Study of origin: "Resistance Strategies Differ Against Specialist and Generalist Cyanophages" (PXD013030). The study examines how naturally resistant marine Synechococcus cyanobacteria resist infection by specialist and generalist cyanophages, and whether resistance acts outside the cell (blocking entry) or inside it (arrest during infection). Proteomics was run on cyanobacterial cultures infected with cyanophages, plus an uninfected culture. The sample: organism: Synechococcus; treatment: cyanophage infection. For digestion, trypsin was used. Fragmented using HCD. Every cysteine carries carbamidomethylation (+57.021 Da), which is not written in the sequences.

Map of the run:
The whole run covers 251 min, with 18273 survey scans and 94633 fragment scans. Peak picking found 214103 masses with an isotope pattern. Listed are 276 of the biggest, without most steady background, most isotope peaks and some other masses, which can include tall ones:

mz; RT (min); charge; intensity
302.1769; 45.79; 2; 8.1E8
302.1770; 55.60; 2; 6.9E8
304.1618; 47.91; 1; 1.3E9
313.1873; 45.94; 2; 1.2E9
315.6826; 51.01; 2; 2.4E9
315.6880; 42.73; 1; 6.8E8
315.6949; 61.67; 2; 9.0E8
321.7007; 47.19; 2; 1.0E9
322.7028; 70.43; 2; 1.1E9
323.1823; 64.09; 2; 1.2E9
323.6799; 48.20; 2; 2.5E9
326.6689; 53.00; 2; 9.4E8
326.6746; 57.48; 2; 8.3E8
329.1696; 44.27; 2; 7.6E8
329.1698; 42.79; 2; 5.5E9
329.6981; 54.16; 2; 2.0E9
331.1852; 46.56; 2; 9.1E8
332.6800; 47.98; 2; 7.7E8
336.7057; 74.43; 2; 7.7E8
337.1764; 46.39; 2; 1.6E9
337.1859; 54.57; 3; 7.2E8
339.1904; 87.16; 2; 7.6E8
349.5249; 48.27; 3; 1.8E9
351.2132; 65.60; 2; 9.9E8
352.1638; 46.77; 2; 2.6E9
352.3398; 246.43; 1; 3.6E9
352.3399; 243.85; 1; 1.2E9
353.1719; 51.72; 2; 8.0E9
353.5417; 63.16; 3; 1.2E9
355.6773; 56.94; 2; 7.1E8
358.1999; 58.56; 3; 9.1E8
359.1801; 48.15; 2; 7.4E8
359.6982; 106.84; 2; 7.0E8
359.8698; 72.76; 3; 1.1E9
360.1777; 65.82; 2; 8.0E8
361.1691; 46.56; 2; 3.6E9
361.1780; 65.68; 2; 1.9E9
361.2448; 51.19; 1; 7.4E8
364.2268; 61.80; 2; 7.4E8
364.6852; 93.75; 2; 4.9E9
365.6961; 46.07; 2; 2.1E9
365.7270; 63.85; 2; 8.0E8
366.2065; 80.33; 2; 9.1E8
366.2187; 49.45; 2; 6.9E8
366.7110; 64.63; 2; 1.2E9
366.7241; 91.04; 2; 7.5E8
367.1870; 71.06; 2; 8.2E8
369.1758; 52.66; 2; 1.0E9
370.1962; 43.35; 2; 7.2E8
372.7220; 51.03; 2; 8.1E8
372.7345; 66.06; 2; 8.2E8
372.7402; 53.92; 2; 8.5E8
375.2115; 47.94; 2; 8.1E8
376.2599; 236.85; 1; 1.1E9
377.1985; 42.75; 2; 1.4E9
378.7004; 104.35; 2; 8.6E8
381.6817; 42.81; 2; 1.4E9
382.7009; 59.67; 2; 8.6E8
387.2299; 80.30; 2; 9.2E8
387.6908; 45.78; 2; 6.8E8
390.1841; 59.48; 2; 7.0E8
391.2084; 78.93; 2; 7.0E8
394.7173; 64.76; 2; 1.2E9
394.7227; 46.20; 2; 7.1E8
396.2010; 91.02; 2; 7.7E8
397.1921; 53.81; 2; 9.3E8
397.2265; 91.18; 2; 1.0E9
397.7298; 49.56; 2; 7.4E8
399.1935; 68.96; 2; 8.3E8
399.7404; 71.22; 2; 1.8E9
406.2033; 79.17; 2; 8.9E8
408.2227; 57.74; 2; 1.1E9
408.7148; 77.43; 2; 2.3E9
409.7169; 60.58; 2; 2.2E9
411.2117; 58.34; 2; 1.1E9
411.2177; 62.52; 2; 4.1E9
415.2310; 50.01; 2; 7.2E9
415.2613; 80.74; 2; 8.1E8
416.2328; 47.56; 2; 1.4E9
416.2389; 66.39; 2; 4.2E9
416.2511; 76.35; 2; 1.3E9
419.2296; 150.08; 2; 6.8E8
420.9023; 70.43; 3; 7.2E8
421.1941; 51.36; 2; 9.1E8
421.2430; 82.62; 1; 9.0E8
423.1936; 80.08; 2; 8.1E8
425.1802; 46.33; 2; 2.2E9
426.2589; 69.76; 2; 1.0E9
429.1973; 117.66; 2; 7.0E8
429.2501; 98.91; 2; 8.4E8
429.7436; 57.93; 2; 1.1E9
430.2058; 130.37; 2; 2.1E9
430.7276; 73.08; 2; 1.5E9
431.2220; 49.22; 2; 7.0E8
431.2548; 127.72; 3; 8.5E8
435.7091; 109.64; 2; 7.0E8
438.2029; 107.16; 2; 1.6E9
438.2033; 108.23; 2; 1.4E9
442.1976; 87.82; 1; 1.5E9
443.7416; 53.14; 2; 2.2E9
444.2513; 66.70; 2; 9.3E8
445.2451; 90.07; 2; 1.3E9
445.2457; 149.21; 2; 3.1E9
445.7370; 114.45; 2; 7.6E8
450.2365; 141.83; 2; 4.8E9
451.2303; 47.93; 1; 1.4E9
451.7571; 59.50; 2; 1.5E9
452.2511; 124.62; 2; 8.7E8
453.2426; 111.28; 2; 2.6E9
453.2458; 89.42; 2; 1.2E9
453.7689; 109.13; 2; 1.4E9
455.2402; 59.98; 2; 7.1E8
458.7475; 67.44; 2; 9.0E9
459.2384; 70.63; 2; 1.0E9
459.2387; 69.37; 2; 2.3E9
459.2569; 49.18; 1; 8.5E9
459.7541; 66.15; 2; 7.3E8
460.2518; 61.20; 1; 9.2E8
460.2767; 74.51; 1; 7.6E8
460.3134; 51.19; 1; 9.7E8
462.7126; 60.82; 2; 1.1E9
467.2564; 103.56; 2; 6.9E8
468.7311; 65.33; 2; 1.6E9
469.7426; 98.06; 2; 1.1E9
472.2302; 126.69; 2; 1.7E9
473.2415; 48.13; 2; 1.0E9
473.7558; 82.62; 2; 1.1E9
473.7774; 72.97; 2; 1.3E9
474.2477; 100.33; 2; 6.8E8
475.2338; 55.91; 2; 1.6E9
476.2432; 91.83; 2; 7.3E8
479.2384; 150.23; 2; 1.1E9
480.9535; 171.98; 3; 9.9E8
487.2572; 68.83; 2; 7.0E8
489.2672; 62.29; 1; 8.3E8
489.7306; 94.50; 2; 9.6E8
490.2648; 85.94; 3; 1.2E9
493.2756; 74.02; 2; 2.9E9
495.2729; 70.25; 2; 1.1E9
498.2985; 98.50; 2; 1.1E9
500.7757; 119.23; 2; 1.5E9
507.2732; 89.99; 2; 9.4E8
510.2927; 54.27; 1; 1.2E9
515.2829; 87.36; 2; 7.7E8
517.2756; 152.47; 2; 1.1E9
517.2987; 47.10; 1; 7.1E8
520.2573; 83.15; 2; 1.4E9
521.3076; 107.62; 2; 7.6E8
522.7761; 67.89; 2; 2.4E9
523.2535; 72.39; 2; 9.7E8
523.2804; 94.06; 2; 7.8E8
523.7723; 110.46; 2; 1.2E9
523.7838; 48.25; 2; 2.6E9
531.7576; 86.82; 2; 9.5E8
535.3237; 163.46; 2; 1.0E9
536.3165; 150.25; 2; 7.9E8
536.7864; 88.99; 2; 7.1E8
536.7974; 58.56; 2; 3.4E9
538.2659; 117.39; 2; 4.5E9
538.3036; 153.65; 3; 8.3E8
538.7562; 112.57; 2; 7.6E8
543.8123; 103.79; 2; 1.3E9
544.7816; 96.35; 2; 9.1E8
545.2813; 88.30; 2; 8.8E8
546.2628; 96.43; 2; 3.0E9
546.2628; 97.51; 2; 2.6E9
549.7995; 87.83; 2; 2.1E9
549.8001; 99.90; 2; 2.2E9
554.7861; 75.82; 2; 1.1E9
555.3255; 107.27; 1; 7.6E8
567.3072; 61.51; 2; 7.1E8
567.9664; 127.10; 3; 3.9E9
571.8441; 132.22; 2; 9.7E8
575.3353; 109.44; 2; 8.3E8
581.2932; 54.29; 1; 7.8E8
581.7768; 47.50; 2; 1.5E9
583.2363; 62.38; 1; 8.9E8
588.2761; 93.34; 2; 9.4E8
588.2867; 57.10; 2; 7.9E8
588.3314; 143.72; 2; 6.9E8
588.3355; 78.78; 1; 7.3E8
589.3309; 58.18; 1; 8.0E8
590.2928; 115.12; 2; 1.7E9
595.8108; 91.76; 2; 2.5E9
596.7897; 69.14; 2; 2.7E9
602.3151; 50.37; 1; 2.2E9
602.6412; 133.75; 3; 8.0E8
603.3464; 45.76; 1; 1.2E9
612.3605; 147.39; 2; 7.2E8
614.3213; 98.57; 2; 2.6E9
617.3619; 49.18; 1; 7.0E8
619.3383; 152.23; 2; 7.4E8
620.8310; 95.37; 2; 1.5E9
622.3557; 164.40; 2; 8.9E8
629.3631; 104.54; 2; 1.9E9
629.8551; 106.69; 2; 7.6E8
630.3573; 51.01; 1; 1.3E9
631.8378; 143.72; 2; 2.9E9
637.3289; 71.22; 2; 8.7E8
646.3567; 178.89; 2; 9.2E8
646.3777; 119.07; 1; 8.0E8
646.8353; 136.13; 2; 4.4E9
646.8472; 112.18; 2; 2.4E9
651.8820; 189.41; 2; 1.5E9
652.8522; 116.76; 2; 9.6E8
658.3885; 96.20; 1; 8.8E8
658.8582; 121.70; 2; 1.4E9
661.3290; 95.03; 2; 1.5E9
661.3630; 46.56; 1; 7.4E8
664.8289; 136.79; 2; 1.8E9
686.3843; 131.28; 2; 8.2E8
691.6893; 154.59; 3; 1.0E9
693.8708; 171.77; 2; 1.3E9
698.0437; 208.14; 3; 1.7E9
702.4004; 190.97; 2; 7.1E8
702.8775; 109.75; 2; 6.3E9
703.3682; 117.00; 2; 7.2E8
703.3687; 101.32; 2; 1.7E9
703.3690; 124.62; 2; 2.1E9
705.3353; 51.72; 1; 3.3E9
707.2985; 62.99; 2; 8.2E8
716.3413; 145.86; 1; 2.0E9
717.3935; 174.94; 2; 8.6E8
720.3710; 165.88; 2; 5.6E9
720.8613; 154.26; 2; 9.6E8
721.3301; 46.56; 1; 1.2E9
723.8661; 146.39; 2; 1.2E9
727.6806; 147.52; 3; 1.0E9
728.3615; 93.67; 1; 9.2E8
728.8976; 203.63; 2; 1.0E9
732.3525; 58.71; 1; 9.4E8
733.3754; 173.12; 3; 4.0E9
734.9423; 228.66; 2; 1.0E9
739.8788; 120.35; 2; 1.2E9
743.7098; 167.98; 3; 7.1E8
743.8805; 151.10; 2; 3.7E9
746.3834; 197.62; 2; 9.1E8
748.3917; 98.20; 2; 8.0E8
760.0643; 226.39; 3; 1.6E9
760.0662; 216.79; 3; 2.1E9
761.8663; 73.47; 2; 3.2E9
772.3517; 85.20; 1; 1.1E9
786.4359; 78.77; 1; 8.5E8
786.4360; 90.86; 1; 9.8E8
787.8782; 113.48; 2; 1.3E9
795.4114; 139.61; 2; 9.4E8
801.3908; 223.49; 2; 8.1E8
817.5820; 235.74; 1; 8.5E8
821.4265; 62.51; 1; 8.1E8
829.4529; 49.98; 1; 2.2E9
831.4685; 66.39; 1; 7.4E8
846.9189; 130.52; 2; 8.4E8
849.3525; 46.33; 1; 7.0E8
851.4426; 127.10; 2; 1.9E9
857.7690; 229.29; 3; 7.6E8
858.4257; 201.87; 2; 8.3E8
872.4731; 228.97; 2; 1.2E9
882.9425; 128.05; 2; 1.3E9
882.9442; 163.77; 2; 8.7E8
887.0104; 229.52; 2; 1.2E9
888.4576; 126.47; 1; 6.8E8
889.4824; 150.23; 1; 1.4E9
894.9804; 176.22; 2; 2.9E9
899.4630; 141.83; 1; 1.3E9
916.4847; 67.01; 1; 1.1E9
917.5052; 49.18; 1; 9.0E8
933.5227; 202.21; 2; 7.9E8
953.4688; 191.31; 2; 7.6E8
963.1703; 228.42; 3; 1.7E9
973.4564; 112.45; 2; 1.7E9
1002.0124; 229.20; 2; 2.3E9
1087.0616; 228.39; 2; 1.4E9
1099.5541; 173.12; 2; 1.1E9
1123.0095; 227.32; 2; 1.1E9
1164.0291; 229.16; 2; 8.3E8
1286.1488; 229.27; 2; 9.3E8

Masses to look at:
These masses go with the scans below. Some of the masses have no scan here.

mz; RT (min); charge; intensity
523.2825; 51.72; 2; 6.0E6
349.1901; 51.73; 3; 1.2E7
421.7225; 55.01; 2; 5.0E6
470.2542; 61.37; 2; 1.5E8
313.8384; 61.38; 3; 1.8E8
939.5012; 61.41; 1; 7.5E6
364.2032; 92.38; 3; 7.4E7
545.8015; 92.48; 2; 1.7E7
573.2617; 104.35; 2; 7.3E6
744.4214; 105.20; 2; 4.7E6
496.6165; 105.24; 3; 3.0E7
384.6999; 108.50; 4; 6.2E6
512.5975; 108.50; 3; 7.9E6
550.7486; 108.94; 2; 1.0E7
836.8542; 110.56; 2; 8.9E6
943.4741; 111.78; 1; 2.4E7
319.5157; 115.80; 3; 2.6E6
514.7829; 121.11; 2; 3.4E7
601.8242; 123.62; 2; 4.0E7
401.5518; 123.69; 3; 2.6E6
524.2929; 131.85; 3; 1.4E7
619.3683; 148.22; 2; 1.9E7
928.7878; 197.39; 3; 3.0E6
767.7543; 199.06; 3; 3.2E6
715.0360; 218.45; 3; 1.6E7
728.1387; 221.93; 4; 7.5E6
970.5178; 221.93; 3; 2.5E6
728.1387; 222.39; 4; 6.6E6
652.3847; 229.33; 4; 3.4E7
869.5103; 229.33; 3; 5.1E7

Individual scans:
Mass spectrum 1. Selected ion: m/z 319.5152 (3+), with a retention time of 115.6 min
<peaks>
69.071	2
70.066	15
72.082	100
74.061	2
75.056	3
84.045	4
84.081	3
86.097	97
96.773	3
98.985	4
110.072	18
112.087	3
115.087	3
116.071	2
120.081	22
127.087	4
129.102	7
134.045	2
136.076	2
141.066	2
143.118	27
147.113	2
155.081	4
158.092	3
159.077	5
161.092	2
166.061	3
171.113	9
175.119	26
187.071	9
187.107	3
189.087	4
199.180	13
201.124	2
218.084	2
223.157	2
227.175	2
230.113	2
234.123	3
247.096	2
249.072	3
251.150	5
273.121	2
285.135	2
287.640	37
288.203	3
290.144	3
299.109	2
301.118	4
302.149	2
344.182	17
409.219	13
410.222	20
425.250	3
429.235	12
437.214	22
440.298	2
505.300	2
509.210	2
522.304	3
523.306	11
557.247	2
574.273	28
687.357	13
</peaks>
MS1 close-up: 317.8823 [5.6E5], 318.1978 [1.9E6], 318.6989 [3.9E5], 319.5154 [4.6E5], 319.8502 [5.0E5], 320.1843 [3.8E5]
Putative peptide: VGIIHFDR
Assignment confidence: near certain, 99%
Peak identities: immonium V = 72.082; immonium L/I = 86.097; immonium H = 110.072; immonium R-NH3 = 112.087; immonium F = 120.081; a(2) = 129.102; internal GI-CO = 143.118; y(1)-NH3 = 158.092; internal GI = 171.113; y(1) = 175.119; internal II-CO = 199.180; internal IH-CO = 223.157; internal II = 227.175; internal IH = 251.150; y(2)-NH3 = 273.121; internal HF = 285.135; y(4)^2 = 287.640; y(2) = 290.144; y(5)^2 = 344.182; y(7)^2 = 429.235; y(3) = 437.214; y(4)-NH3 = 557.247; y(4) = 574.273; y(5) = 687.357

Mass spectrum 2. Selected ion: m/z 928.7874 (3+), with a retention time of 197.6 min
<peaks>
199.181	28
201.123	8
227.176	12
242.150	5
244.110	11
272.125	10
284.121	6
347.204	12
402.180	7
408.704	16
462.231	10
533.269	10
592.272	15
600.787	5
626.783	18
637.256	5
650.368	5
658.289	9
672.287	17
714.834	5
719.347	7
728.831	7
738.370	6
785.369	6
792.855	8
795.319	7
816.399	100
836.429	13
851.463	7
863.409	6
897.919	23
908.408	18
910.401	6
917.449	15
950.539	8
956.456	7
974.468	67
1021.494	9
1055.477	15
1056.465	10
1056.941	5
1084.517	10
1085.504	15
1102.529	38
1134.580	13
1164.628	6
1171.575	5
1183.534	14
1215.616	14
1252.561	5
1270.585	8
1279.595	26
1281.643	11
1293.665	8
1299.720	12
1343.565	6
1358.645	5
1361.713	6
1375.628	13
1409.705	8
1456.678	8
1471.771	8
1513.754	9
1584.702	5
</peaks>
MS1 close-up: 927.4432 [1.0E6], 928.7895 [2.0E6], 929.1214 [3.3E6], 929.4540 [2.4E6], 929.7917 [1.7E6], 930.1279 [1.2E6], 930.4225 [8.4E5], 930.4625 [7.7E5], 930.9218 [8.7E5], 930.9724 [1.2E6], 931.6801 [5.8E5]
Putative peptide: LLPADSEHSALFQCLQGTPWADTAR
Assignment confidence: near certain, 99%
Peak identities: a(2) = 199.181; b(2) = 227.176; internal LQ = 242.150; y(3) = 347.204; internal QCL = 402.180; y(7)^2 = 408.704; y(4) = 462.231; y(5) = 533.269; internal PADSEH = 637.256; y(6) = 719.347; b(14)^2 = 785.369; y(7) = 816.399; y(8) = 917.449; y(9)-H2O = 956.456; y(9) = 974.468; b(10) = 1021.494; y(10)-H2O = 1084.517; y(10)-NH3 = 1085.504; y(10) = 1102.529; b(11) = 1134.580; y(11) = 1215.616; y(23)-H2O^2 = 1270.585; y(23)^2 = 1279.595; b(12) = 1281.643; b(13) = 1409.705

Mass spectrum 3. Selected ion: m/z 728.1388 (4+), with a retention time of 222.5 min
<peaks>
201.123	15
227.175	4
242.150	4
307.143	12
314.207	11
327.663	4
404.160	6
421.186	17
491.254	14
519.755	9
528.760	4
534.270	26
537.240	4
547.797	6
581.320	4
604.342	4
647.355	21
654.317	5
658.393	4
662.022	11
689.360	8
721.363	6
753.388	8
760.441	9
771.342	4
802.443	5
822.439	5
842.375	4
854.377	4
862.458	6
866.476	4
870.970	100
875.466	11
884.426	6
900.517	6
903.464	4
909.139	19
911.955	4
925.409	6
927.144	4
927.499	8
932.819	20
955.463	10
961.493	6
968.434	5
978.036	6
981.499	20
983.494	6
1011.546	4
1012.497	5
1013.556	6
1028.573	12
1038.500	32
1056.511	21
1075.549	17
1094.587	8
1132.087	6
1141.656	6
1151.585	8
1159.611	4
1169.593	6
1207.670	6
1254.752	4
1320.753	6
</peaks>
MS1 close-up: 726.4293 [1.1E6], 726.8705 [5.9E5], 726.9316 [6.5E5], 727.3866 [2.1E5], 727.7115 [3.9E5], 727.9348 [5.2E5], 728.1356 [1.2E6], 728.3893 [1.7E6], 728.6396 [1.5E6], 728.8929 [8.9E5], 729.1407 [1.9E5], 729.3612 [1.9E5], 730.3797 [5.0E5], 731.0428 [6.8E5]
Putative peptide: IAGVNHEYATIPGVREDVLDILLNCK
Assignment confidence: near certain, 99%
Peak identities: internal IL = 227.175; b(3) = 242.150; y(2) = 307.143; y(3)-NH3 = 404.160; y(3) = 421.186; b(10)-H2O^2 = 519.755; b(10)^2 = 528.760; y(4) = 534.270; y(5) = 647.355; internal PGVRED = 654.317; b(7) = 721.363; y(6) = 760.441; y(14)^2 = 822.439; y(15)-NH3^2 = 862.458; y(15)^2 = 870.970; y(7) = 875.466; b(8) = 884.426; y(24)^3 = 909.139; b(17)^2 = 911.955; y(25)^3 = 932.819; b(9) = 955.463; b(18)^2 = 961.493; y(17)^2 = 978.036; y(18)^2 = 1013.556; b(10)-H2O = 1038.500; b(10) = 1056.511; b(20)^2 = 1075.549; b(21)^2 = 1132.087; b(11)-H2O = 1151.585; y(20)^2 = 1159.611; b(11) = 1169.593

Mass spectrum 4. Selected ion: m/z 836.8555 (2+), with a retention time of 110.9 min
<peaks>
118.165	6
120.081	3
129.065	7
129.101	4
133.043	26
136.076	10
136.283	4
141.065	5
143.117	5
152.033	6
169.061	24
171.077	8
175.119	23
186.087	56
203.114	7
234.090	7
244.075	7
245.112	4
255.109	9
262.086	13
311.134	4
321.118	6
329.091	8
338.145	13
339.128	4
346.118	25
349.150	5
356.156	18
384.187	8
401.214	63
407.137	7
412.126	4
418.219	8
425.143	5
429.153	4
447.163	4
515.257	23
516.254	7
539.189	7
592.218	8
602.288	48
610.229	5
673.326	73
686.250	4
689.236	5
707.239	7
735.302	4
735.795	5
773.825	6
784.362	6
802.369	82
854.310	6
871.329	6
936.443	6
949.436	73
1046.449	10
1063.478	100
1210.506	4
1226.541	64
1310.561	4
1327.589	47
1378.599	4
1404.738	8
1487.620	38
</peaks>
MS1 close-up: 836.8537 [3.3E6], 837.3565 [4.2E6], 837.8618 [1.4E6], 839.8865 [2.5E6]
Putative peptide: GQCTYNFEASNPER
Assignment confidence: near certain, 99%
Peak identities: immonium F = 120.081; immonium C(cam) = 133.043; immonium Y = 136.076; b(2)-NH3 = 169.061; y(1) = 175.119; b(2) = 186.087; internal CT-CO = 234.090; internal CT-H2O = 244.075; internal CT = 262.086; b(3)-NH3 = 329.091; b(3) = 346.118; y(3)-NH3 = 384.187; y(3) = 401.214; b(4)-H2O = 429.153; b(4) = 447.163; y(4) = 515.257; internal CTYN = 539.189; b(5)-H2O = 592.218; y(5) = 602.288; b(5) = 610.229; y(6) = 673.326; b(6)-NH3 = 707.239; y(12)-H2O^2 = 735.302; y(12)-NH3^2 = 735.795; y(7)-H2O = 784.362; y(7) = 802.369; b(7)-NH3 = 854.310; y(8) = 949.436; y(9)-NH3 = 1046.449; y(9) = 1063.478; y(10) = 1226.541; y(11)-NH3 = 1310.561; y(11) = 1327.589; y(12) = 1487.620

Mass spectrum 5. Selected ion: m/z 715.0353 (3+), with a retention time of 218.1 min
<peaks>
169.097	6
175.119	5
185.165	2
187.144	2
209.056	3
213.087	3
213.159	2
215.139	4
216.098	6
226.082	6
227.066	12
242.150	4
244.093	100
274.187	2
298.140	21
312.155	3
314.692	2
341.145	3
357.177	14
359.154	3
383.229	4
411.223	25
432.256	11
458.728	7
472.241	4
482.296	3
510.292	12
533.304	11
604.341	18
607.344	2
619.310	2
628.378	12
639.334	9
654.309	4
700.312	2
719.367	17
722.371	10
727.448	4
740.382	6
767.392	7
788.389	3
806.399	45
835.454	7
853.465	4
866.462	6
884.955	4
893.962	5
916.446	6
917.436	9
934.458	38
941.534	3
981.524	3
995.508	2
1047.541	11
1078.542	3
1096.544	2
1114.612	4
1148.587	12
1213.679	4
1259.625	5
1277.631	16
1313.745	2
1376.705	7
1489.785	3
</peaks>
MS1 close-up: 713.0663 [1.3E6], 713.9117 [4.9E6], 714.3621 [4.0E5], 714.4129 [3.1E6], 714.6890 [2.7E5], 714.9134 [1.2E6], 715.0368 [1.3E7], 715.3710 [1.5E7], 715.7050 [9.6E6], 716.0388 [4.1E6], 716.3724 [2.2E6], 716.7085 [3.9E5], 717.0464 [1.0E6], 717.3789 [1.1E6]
Putative peptide: no confident match

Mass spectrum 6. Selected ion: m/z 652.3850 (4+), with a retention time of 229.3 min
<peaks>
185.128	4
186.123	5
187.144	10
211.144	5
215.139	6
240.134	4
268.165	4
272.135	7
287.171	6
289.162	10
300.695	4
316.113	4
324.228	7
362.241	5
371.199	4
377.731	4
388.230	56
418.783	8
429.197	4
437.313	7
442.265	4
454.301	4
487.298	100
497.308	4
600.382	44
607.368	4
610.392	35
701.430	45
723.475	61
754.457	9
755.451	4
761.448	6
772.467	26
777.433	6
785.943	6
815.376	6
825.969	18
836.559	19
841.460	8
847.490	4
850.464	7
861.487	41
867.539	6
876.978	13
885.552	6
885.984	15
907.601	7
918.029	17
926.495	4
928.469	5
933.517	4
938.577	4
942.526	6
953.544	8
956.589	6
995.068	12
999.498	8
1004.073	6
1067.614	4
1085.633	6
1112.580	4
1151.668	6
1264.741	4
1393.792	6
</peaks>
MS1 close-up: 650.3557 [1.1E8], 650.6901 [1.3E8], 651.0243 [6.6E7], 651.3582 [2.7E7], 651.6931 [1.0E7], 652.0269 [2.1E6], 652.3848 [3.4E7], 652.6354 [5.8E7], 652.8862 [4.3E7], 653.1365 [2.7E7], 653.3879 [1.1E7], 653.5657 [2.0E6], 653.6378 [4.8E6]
Putative peptide: TGKPLLIIAEDIEKEALATLVVNR
Assignment confidence: near certain, 99%
Peak identities: internal IA = 185.128; internal GK = 186.123; internal TL-CO = 187.144; internal PL = 211.144; internal TL = 215.139; y(2)-NH3 = 272.135; b(3) = 287.171; y(2) = 289.162; y(5)^2 = 300.695; internal AED = 316.113; internal PLL = 324.228; b(7)^2 = 362.241; y(3)-NH3 = 371.199; y(7)-H2O^2 = 377.731; y(3) = 388.230; b(8)^2 = 418.783; internal IAED = 429.197; internal PLLI = 437.313; internal KEAL = 442.265; b(9)^2 = 454.301; y(4) = 487.298; b(5) = 497.308; y(5) = 600.382; y(11)^2 = 607.368; b(6) = 610.392; y(6) = 701.430; b(7) = 723.475; y(7)-H2O = 754.457; b(14)^2 = 761.448; y(7) = 772.467; y(14)-NH3^2 = 777.433; y(14)^2 = 785.943; b(15)^2 = 825.969; b(8) = 836.559; y(15)-H2O^2 = 841.460; y(15)^2 = 850.464; b(16)^2 = 861.487; y(8)-H2O = 867.539; y(16)-H2O^2 = 876.978; y(8) = 885.552; y(16)^2 = 885.984; b(9) = 907.601; b(17)^2 = 918.029; y(17)-H2O^2 = 933.517; y(9)-H2O = 938.577; y(17)^2 = 942.526; b(18)^2 = 953.544; y(9) = 956.589; b(19)-H2O^2 = 995.068; b(19)^2 = 1004.073; y(10)-H2O = 1067.614; y(10) = 1085.633; b(11) = 1151.668; b(12) = 1264.741; b(13) = 1393.792

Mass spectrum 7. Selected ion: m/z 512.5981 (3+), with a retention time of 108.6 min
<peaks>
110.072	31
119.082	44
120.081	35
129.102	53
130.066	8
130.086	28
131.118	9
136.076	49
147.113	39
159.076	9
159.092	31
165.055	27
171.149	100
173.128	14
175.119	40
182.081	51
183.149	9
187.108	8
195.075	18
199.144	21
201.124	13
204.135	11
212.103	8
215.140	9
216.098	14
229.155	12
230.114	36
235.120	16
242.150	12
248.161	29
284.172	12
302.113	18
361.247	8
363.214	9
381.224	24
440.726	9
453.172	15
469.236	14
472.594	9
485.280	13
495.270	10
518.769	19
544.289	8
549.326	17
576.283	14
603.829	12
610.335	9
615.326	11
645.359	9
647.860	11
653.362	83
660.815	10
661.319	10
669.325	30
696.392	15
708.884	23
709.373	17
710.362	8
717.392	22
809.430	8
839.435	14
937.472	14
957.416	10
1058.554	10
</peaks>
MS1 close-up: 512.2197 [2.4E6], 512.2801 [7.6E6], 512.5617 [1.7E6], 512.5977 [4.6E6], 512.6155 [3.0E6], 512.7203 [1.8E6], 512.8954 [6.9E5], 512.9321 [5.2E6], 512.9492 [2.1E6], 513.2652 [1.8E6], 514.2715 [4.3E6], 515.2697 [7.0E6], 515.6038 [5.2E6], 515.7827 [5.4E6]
Putative peptide: VVWDVGHQAYPHK
Assignment confidence: near certain, 99%
Peak identities: immonium H = 110.072; y(1)-H2O = 129.102; y(1)-NH3 = 130.086; immonium Y = 136.076; y(1) = 147.113; immonium W = 159.092; a(2) = 171.149; b(2) = 199.144; y(2) = 284.172; y(3)-H2O = 363.214; y(3) = 381.224; y(7)^2 = 440.726; y(8)^2 = 469.236; y(9)^2 = 518.769; y(4) = 544.289; y(10)^2 = 576.283; y(5) = 615.326; y(11)-NH3^2 = 660.815; y(11)-NH3^2 M+1 = 661.319; y(11)^2 = 669.325; y(8) = 937.472
Probably mixed in: TQVRPEQFSTLTK, charge 3, m/z 512.28; its peaks: b(2) = 230.114; y(2) = 248.161; y(3) = 361.247; b(4) = 485.280; y(5) = 549.326; y(6) = 696.392; b(7) = 839.435

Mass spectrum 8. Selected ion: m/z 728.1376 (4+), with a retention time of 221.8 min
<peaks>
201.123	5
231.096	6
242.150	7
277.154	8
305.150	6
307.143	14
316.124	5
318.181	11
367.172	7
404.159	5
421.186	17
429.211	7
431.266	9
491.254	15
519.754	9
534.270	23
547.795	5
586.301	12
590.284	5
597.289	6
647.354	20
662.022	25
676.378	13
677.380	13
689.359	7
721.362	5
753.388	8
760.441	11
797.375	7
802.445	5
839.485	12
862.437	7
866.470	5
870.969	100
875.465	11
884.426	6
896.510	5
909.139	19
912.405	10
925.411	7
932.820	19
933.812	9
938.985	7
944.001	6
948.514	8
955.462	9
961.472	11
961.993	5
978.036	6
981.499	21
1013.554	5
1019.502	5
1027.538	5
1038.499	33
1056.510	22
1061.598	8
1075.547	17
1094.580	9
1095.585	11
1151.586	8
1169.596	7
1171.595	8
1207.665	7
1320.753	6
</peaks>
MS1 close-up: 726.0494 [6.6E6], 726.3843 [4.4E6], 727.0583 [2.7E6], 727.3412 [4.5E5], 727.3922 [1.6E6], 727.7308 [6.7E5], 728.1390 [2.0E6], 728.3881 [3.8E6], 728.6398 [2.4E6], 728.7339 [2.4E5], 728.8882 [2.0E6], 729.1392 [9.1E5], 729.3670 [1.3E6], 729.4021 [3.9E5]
Same precursor as scan 3. Shared peaks include scan 3's y(5), y(6), y(7), y(15)^2, y(17)^2, y(18)^2, y(24)^3 and y(25)^3.
Putative peptide: IAGVNHEYATIPGVREDVLDILLNCK
Assignment confidence: near certain, 99%
Peak identities: b(3) = 242.150; y(2) = 307.143; y(3)-NH3 = 404.159; y(3) = 421.186; b(10)-H2O^2 = 519.754; y(4) = 534.270; y(5) = 647.354; b(7) = 721.362; y(6) = 760.441; y(15)^2 = 870.969; y(7) = 875.465; b(8) = 884.426; y(24)^3 = 909.139; y(25)^3 = 932.820; b(9) = 955.462; y(17)^2 = 978.036; y(18)^2 = 1013.554; b(10)-H2O = 1038.499; b(10) = 1056.510; b(20)^2 = 1075.547; b(11)-H2O = 1151.586; b(11) = 1169.596

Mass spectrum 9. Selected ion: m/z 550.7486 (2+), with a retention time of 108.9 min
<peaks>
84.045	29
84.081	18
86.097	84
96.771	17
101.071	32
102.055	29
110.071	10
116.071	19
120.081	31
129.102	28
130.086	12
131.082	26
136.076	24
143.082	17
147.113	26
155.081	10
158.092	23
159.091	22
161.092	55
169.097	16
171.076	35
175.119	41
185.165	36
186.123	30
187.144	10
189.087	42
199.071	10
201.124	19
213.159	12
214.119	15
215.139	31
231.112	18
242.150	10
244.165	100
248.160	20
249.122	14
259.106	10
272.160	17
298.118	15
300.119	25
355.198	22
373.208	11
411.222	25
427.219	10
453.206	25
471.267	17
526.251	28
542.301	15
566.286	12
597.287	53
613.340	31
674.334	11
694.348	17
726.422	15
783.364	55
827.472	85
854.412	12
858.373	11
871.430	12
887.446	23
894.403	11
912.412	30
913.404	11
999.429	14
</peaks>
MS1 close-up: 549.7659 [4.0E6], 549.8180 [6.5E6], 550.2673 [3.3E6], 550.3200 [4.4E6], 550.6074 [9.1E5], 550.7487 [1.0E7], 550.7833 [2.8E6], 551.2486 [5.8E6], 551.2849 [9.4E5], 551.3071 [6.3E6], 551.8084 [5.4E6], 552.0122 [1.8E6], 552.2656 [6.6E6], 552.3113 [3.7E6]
Putative peptide: TSEWADYTK
Assignment confidence: near certain, 99%
Peak identities: immonium E-H2O = 84.045; immonium K-NH3 = 84.081; immonium E = 102.055; y(1)-H2O = 129.102; y(1)-NH3 = 130.086; immonium Y = 136.076; y(1) = 147.113; immonium W = 159.091; a(2) = 161.092; b(2)-H2O = 171.076; b(2) = 189.087; y(2) = 248.160; b(3)-H2O = 300.119; y(3) = 411.222; y(4) = 526.251; y(5) = 597.287; y(6) = 783.364; y(7)-H2O = 894.403; y(7) = 912.412; y(8) = 999.429

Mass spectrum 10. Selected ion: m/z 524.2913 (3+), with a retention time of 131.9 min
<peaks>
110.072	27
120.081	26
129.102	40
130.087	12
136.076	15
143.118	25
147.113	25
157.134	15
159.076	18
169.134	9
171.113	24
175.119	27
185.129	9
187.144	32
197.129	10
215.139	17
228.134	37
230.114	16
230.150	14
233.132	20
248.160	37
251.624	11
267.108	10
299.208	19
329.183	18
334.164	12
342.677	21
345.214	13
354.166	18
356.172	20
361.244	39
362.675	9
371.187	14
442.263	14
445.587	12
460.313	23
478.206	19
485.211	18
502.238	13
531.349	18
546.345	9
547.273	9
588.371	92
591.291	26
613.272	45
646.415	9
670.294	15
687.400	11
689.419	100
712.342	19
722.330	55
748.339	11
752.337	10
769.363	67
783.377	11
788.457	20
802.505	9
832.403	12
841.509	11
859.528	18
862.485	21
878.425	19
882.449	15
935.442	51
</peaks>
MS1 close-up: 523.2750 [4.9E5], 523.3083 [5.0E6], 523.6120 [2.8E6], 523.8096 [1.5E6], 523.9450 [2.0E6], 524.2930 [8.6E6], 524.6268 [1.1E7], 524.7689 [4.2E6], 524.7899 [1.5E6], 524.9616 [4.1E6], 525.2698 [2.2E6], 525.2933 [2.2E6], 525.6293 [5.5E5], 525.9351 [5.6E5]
Putative peptide: AFHEQVGITGAVLTK
Assignment confidence: near certain, 99%
Peak identities: immonium H = 110.072; immonium F = 120.081; y(1)-H2O = 129.102; y(1)-NH3 = 130.087; y(1) = 147.113; internal TG = 159.076; internal IT-CO = 187.144; internal IT-H2O = 197.129; internal IT = 215.139; internal TGA = 230.114; y(2)-H2O = 230.150; y(2) = 248.160; internal HE = 267.108; internal GITG = 329.183; y(7)^2 = 345.214; b(3) = 356.172; y(3) = 361.244; y(4) = 460.313; b(4) = 485.211; y(5) = 531.349; b(11)-H2O^2 = 547.273; y(6) = 588.371; b(5) = 613.272; y(7) = 689.419; b(6) = 712.342; b(7)-NH3 = 752.337; b(7) = 769.363; y(8) = 802.505; y(9)-H2O = 841.509; y(9) = 859.528; b(8) = 882.449
Probably mixed in: IGGVMIMGDR, charge 2, m/z 524.77; its peaks: b(2) = 171.113; y(1) = 175.119; b(3) = 228.134; y(4) = 478.206; y(5) = 591.291; y(6) = 722.330; y(8) = 878.425; y(9) = 935.442

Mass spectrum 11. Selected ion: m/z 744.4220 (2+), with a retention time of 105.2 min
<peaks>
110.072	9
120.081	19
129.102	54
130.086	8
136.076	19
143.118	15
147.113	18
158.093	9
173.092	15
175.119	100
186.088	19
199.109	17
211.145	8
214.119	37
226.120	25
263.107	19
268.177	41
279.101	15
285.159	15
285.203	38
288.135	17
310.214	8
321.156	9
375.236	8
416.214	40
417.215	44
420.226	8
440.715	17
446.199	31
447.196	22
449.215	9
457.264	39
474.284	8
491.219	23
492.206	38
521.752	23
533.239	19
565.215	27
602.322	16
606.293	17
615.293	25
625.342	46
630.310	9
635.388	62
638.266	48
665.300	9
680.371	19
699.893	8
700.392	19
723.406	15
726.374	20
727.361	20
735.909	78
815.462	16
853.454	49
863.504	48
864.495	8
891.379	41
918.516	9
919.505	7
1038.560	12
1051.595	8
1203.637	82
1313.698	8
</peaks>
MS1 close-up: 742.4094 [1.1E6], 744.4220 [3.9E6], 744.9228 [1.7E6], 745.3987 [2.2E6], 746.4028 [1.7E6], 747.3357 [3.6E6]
Putative peptide: KRPQDLDVVVYR
Assignment confidence: near certain, 99%
Peak identities: immonium Y = 136.076; y(1)-NH3 = 158.093; y(1) = 175.119; internal PQ = 226.120; b(2)-NH3 = 268.177; b(2) = 285.203; y(2)-NH3 = 321.156; y(3)-NH3 = 420.226; y(10)^2 = 602.322; b(5) = 625.342; y(5) = 635.388; y(11)^2 = 680.371; precursor-NH3^2 = 735.909; b(7) = 853.454; y(7) = 863.504; b(9) = 1051.595; y(10) = 1203.637

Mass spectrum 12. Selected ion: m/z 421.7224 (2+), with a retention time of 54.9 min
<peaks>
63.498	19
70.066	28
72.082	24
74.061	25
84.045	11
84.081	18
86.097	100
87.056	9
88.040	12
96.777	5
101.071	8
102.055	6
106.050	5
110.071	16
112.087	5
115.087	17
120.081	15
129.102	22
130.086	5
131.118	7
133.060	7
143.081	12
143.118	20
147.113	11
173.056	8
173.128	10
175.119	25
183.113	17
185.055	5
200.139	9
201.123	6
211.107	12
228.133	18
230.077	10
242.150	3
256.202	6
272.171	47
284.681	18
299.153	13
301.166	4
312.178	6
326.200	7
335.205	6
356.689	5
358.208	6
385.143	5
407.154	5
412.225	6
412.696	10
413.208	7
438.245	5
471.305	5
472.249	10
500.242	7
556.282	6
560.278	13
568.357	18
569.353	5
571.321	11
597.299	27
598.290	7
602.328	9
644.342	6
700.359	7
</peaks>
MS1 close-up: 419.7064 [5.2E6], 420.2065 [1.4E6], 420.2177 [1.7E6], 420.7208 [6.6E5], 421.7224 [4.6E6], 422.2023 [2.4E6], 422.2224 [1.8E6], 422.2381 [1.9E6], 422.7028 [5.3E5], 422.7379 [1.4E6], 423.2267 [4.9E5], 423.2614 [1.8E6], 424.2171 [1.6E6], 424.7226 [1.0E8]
Putative peptide: no confident match

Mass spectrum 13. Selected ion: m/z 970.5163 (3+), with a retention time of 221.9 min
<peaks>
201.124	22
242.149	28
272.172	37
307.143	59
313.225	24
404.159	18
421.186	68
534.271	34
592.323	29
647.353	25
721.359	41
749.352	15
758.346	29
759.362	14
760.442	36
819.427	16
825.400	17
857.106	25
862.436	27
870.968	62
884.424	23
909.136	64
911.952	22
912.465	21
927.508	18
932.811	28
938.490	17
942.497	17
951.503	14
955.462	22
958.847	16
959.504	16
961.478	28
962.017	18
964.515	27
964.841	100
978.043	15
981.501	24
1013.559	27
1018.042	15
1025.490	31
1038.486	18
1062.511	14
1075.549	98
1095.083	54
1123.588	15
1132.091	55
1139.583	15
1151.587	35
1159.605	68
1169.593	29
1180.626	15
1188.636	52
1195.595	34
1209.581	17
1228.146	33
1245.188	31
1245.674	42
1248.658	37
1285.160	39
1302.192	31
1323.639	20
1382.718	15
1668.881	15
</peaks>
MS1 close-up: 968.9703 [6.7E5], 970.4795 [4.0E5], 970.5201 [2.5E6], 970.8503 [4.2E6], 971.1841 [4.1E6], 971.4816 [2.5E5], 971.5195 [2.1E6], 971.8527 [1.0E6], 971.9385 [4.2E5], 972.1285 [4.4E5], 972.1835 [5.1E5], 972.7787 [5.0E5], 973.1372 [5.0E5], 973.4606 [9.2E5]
The same neutral mass as scan 3, at another charge. The peaks in common include scan 3's y(5), y(6), y(15)^2, y(17)^2, y(18)^2, y(20)^2, y(24)^3 and y(25)^3.
Putative peptide: IAGVNHEYATIPGVREDVLDILLNCK
Assignment confidence: near certain, 99%
Peak identities: b(3) = 242.149; y(2) = 307.143; y(3)-NH3 = 404.159; y(3) = 421.186; y(4) = 534.271; b(6) = 592.323; y(5) = 647.353; b(7) = 721.359; y(6) = 760.442; y(15)^2 = 870.968; b(8) = 884.424; y(24)^3 = 909.136; b(17)^2 = 911.952; y(16)^2 = 927.508; y(25)^3 = 932.811; b(9) = 955.462; b(18)^2 = 961.478; precursor-H2O^3 = 964.515; precursor-NH3^3 = 964.841; y(17)^2 = 978.043; y(18)^2 = 1013.559; b(19)^2 = 1018.042; b(10)-H2O = 1038.486; b(20)^2 = 1075.549; y(19)^2 = 1095.083; b(21)-NH3^2 = 1123.588; b(21)^2 = 1132.091; b(11)-H2O = 1151.587; y(20)^2 = 1159.605; b(11) = 1169.593; b(22)^2 = 1188.636; y(21)^2 = 1228.146; b(23)^2 = 1245.188; y(22)^2 = 1285.160; b(24)^2 = 1302.192

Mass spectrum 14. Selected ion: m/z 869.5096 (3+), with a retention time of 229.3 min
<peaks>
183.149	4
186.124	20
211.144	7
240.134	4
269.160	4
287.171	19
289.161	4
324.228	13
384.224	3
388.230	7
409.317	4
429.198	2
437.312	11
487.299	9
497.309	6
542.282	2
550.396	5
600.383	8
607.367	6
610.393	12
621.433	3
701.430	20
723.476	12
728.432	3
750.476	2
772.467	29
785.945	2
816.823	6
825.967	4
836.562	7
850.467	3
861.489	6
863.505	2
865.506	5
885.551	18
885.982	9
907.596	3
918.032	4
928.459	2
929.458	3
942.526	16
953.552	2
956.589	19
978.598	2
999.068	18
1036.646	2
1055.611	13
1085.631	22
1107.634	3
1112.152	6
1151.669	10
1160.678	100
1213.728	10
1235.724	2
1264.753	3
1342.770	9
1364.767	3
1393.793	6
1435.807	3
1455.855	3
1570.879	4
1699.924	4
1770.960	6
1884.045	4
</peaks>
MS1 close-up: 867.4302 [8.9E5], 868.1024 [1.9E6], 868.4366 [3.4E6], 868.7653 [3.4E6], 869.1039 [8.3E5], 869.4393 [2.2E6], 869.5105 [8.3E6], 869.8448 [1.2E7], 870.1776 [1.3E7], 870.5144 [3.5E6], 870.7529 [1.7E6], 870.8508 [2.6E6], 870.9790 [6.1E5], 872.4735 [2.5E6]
The same neutral mass as scan 6, in a different charge state and at about the same time. The peaks in common include scan 6's y(8), y(9), y(10), y(11)^2, y(14)^2, y(15)^2, y(16)^2 and y(17)^2.
Putative peptide: TGKPLLIIAEDIEKEALATLVVNR
Assignment confidence: near certain, 99%
Peak identities: internal PL-CO = 183.149; internal GK = 186.124; internal PL = 211.144; b(3)-H2O = 269.160; b(3) = 287.171; y(2) = 289.161; internal PLL = 324.228; b(4) = 384.224; y(3) = 388.230; internal IAED = 429.198; internal PLLI = 437.312; y(4) = 487.299; b(5) = 497.309; internal PLLII = 550.396; y(5) = 600.383; y(11)^2 = 607.367; b(6) = 610.393; internal PLLIIA = 621.433; y(6) = 701.430; b(7) = 723.476; y(13)^2 = 728.432; y(7) = 772.467; y(14)^2 = 785.945; y(22)^3 = 816.823; b(15)^2 = 825.967; b(8) = 836.562; y(15)^2 = 850.467; b(16)^2 = 861.489; precursor-H2O^3 = 863.505; y(8) = 885.551; y(16)^2 = 885.982; b(9) = 907.596; b(17)^2 = 918.032; y(17)^2 = 942.526; b(18)^2 = 953.552; y(9) = 956.589; y(18)^2 = 999.068; b(10) = 1036.646; y(19)^2 = 1055.611; y(10) = 1085.631; y(20)^2 = 1112.152; b(11) = 1151.669; y(21)^2 = 1160.678; y(11) = 1213.728; b(12) = 1264.753; y(12) = 1342.770; b(13) = 1393.793; y(13) = 1455.855; y(14) = 1570.879; y(15) = 1699.924; y(16) = 1770.960; y(17) = 1884.045

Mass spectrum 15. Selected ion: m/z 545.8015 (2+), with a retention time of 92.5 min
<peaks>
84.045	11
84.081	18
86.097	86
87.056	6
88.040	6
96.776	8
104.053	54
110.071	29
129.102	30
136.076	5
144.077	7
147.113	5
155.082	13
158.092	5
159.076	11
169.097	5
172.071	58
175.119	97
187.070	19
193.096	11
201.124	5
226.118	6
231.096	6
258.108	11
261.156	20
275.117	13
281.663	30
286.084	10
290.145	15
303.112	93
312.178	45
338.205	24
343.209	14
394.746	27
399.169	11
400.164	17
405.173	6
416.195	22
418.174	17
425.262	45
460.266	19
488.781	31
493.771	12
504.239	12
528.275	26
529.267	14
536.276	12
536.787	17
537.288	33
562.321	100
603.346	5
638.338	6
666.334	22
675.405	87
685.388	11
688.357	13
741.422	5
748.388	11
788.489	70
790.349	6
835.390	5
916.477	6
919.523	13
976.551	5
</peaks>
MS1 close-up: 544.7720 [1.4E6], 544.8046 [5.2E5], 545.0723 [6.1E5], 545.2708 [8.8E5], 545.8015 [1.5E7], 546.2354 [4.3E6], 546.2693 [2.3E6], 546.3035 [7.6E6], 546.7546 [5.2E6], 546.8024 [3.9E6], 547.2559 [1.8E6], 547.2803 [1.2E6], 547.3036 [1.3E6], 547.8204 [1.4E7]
Putative peptide: NGMLLHIHR
Assignment confidence: near certain, 99%
Peak identities: immonium L/I = 86.097; a(1) = 87.056; immonium M = 104.053; immonium H = 110.071; a(2) = 144.077; y(1)-NH3 = 158.092; b(2) = 172.071; y(1) = 175.119; a(3) = 275.117; y(4)^2 = 281.663; b(3)-NH3 = 286.084; b(3) = 303.112; y(2) = 312.178; y(5)^2 = 338.205; y(6)^2 = 394.746; b(4)-NH3 = 399.169; b(4) = 416.195; y(3) = 425.262; y(7)^2 = 460.266; y(8)^2 = 488.781; precursor-NH3^2 = 537.288; y(4) = 562.321; b(6) = 666.334; y(5) = 675.405; y(6) = 788.489; b(8) = 916.477; y(7) = 919.523; y(8) = 976.551

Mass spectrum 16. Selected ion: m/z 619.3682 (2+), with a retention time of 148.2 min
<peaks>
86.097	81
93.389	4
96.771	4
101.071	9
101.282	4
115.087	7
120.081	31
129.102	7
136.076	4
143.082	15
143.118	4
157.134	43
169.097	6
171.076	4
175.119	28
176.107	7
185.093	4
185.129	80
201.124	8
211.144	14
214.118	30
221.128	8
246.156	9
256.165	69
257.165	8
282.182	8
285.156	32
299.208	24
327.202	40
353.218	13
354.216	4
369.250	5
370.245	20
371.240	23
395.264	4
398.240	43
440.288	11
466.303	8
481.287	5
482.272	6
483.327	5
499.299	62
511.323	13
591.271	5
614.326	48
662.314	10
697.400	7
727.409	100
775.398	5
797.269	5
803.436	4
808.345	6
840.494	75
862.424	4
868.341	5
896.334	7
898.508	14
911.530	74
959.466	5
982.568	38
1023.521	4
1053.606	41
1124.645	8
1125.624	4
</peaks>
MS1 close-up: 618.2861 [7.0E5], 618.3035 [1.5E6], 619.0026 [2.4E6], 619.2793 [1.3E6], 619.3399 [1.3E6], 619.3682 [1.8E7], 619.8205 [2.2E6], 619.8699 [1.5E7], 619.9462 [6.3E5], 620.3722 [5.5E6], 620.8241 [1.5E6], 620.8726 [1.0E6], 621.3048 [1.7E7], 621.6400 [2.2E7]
Putative peptide: LAAAAILDQPVR
Assignment confidence: near certain, 99%
Peak identities: immonium L/I = 86.097; immonium Q = 101.071; internal AA-CO = 115.087; internal AA = 143.082; a(2) = 157.134; y(1) = 175.119; b(2) = 185.129; internal AAA = 214.118; b(3) = 256.165; internal AAAA = 285.156; a(4) = 299.208; b(4) = 327.202; y(3)-NH3 = 354.216; internal AAIL = 369.250; a(5) = 370.245; y(3) = 371.240; b(5) = 398.240; y(4)-H2O = 481.287; y(4)-NH3 = 482.272; a(6) = 483.327; y(4) = 499.299; b(6) = 511.323; y(5) = 614.326; y(6) = 727.409; y(7) = 840.494; y(8) = 911.530; y(9) = 982.568; y(10) = 1053.606; y(11) = 1124.645

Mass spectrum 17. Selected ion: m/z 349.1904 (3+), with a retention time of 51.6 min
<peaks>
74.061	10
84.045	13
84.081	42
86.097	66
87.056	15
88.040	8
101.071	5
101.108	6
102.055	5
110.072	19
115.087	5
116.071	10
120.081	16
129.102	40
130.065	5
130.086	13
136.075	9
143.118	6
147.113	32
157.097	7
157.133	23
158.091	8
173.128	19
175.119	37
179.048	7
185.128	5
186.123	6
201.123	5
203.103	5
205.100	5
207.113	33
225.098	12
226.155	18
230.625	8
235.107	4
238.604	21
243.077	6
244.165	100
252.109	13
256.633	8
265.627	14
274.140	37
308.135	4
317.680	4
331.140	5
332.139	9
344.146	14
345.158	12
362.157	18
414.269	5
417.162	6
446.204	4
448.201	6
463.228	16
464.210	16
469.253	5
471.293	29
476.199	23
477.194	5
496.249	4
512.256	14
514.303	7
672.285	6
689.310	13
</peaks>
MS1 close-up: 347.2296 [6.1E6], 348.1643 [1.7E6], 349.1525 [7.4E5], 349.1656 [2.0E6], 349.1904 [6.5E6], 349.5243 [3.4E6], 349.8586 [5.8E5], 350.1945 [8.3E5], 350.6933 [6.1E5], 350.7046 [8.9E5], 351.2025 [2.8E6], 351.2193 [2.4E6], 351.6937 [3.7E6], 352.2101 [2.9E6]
Putative peptide: SHHNVGGLPK
Assignment confidence: near certain, 99%
Peak identities: y(1)^2 = 74.061; immonium K-NH3 = 84.081; immonium L/I = 86.097; immonium N = 87.056; immonium K = 101.108; immonium H = 110.072; y(1)-H2O = 129.102; y(1)-NH3 = 130.086; y(1) = 147.113; internal VG = 157.097; b(2) = 225.098; y(2)-H2O = 226.155; b(4)^2 = 238.604; y(2) = 244.165; internal HN = 252.109; b(6)-NH3^2 = 308.135; b(3)-H2O = 344.146; b(7)^2 = 345.158; b(3) = 362.157; y(4) = 414.269; a(4) = 448.201; y(5) = 471.293; b(4) = 476.199; b(7)-NH3 = 672.285; b(7) = 689.310

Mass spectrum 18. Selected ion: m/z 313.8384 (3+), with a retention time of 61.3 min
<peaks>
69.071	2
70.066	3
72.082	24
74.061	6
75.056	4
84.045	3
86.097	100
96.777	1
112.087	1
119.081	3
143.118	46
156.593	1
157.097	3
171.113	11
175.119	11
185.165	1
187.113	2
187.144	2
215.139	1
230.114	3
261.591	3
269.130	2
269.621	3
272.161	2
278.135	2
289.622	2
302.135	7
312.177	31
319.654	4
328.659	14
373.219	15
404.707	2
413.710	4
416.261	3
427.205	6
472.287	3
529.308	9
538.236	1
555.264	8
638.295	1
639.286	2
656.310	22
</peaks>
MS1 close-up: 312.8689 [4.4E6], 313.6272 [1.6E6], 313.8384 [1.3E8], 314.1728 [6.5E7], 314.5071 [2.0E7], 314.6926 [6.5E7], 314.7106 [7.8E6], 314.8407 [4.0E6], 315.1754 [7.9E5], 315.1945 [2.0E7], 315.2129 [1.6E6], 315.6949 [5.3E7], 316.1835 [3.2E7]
Putative peptide: LGITQDHR
Assignment confidence: near certain, 99%
Peak identities: immonium T = 74.061; immonium Q-NH3 = 84.045; immonium L/I = 86.097; immonium R-NH3 = 112.087; a(2) = 143.118; y(2)^2 = 156.593; b(2) = 171.113; y(1) = 175.119; internal IT-CO = 187.144; internal IT = 215.139; internal TQ = 230.114; y(4)-H2O^2 = 269.130; y(4)-NH3^2 = 269.621; internal GIT = 272.161; y(4)^2 = 278.135; y(2) = 312.177; y(5)-H2O^2 = 319.654; y(5)^2 = 328.659; y(7)-H2O^2 = 404.707; y(7)^2 = 413.710; y(3) = 427.205; y(4)-NH3 = 538.236; y(4) = 555.264; y(5)-H2O = 638.295; y(5)-NH3 = 639.286; y(5) = 656.310

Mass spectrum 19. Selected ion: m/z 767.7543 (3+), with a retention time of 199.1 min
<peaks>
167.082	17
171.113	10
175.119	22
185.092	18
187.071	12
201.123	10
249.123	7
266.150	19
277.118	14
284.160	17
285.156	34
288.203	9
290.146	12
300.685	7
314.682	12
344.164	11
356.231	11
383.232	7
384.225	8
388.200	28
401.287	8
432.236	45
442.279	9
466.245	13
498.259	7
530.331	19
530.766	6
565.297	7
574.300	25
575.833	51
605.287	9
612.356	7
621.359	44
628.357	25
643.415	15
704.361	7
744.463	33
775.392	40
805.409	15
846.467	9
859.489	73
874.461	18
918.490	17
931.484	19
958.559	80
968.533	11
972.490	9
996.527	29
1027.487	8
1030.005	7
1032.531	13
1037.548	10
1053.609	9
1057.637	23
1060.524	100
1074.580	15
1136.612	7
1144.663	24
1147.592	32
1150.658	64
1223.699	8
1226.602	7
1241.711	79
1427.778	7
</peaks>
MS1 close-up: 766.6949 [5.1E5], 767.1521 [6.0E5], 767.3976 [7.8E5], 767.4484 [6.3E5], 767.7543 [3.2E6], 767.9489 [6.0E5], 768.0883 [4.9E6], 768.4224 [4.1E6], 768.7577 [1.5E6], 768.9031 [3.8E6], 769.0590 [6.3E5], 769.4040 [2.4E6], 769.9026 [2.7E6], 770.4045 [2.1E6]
Putative peptide: not identified

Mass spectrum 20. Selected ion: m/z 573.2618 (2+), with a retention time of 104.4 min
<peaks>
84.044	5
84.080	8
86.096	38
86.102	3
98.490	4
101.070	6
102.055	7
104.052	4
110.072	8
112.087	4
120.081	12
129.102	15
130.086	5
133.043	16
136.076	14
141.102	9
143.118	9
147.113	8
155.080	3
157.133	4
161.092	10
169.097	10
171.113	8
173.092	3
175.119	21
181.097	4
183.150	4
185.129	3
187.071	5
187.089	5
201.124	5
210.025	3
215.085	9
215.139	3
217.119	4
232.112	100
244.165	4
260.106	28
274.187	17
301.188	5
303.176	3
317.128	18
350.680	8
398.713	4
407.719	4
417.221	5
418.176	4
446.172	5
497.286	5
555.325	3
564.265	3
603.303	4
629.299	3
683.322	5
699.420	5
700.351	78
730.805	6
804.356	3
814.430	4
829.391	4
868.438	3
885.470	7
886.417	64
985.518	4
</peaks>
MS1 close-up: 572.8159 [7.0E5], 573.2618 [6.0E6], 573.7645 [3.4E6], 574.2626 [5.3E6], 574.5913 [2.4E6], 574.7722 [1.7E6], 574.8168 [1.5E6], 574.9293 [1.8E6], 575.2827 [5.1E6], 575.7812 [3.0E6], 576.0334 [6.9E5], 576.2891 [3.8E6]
Putative peptide: CVGEPWNQR
Assignment confidence: near certain, 99%
Peak identities: immonium E-H2O = 84.044; immonium Q = 101.070; immonium E = 102.055; immonium R-NH3 = 112.087; a(1) = 133.043; y(1) = 175.119; internal GE = 187.071; a(2) = 232.112; b(2) = 260.106; y(2) = 303.176; b(3) = 317.128; y(5)^2 = 350.680; y(3) = 417.221; a(4) = 418.176; b(4) = 446.172; y(4) = 603.303; y(5)-NH3 = 683.322; y(5) = 700.351; y(6) = 829.391; y(7) = 886.417

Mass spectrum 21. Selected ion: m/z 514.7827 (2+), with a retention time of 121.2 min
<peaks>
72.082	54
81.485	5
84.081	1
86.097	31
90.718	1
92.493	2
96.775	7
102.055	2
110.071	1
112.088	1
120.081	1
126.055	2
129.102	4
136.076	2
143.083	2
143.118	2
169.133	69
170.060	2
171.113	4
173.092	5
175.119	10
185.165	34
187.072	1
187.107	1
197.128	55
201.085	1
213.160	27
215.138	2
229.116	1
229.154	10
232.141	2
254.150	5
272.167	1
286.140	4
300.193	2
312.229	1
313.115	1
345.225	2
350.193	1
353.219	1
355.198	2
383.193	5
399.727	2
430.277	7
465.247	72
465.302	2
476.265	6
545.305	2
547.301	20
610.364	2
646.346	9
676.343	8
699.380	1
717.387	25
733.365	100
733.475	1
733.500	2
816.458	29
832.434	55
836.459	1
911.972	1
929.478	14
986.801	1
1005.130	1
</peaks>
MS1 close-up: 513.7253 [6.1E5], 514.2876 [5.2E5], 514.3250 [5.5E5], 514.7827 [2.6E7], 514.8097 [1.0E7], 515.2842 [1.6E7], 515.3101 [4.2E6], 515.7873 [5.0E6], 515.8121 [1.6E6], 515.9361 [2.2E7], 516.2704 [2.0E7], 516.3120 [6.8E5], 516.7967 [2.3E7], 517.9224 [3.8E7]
Putative peptide: VPVGEAMLGR
Assignment confidence: near certain, 99%
Peak identities: immonium V = 72.082; immonium L/I = 86.097; immonium E = 102.055; immonium R-NH3 = 112.088; internal LG-CO = 143.118; a(2) = 169.133; internal LG = 171.113; internal EA-CO = 173.092; y(1) = 175.119; internal GE = 187.072; b(2) = 197.128; internal EA = 201.085; y(2) = 232.141; internal PVG = 254.150; internal VGE = 286.140; y(3) = 345.225; b(4) = 353.219; internal PVGE = 383.193; y(9)^2 = 465.247; y(4) = 476.265; y(5) = 547.301; y(6) = 676.343; y(7) = 733.365; y(8) = 832.434; y(9) = 929.478

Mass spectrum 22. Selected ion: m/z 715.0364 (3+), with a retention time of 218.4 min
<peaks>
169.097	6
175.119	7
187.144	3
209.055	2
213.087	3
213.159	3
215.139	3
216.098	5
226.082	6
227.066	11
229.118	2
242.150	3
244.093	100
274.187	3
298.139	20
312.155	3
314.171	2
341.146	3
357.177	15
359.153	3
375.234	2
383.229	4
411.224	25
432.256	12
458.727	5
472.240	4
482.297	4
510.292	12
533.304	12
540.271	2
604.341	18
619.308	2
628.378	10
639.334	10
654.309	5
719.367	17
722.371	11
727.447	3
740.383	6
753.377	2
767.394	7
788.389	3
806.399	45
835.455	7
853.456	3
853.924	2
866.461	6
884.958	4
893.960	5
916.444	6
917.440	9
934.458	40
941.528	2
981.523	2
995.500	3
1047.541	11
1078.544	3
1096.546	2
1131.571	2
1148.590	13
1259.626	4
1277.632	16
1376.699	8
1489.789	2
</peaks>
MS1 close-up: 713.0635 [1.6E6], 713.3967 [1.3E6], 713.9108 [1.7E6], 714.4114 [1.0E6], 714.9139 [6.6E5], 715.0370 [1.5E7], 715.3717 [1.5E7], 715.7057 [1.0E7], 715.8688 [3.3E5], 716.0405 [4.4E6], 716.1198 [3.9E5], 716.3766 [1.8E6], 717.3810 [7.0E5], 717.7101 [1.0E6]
Putative peptide: not identified

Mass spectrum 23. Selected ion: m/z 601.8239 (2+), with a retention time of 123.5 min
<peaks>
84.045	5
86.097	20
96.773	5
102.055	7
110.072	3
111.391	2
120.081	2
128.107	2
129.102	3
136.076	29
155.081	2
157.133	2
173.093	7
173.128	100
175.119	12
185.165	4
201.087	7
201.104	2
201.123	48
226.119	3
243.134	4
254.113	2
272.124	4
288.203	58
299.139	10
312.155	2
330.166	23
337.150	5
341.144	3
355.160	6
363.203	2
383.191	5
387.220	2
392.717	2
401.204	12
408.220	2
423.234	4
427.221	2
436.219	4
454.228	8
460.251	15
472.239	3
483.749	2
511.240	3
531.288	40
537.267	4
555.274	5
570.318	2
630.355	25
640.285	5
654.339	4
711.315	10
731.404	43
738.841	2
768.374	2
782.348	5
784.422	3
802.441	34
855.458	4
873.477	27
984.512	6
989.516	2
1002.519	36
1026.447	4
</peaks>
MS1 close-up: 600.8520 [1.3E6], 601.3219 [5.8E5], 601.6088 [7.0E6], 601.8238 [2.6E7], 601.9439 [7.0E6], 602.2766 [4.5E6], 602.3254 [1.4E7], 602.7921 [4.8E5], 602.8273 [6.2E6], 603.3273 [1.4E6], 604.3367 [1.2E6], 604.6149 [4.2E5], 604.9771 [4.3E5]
Putative peptide: SIEAATVAGDIR
Assignment confidence: near certain, 99%
Peak identities: immonium E-H2O = 84.045; immonium L/I = 86.097; immonium E = 102.055; internal AT-H2O = 155.081; internal AT = 173.093; a(2) = 173.128; y(1) = 175.119; internal EA = 201.087; b(2) = 201.123; internal IE = 243.134; internal EAA-H2O = 254.113; internal EAA = 272.124; y(2) = 288.203; b(3)-H2O = 312.155; b(3) = 330.166; b(4)-H2O = 383.191; y(8)-H2O^2 = 392.717; b(4) = 401.204; b(5)-H2O = 454.228; y(4) = 460.251; b(5) = 472.239; y(5) = 531.288; b(6)-H2O = 555.274; y(6) = 630.355; b(7)-H2O = 654.339; y(7) = 731.404; y(8) = 802.441; y(9) = 873.477; y(10)-H2O = 984.512; y(10) = 1002.519

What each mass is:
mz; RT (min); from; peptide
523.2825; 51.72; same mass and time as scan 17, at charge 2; SHHNVGGLPK
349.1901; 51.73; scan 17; SHHNVGGLPK
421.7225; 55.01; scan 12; unlabelled
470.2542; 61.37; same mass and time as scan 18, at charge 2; LGITQDHR
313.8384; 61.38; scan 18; LGITQDHR
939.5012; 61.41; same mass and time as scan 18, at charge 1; LGITQDHR
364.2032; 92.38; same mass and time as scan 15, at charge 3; NGMLLHIHR
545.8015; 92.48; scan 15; NGMLLHIHR
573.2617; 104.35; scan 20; CVGEPWNQR
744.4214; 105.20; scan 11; KRPQDLDVVVYR
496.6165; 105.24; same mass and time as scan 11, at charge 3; KRPQDLDVVVYR
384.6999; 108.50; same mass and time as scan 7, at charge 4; VVWDVGHQAYPHK
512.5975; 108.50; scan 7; VVWDVGHQAYPHK
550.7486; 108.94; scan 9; TSEWADYTK
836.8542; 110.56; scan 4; GQCTYNFEASNPER
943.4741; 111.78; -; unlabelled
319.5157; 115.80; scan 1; VGIIHFDR
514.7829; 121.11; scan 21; VPVGEAMLGR
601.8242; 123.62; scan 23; SIEAATVAGDIR
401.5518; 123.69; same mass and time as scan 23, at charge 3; SIEAATVAGDIR
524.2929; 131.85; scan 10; AFHEQVGITGAVLTK
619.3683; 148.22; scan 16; LAAAAILDQPVR
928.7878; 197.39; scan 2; LLPADSEHSALFQCLQGTPWADTAR
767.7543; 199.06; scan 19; unlabelled
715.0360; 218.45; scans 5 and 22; unlabelled
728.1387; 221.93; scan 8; IAGVNHEYATIPGVREDVLDILLNCK
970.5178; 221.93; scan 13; IAGVNHEYATIPGVREDVLDILLNCK
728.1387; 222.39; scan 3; IAGVNHEYATIPGVREDVLDILLNCK
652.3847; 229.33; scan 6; TGKPLLIIAEDIEKEALATLVVNR
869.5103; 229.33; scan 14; TGKPLLIIAEDIEKEALATLVVNR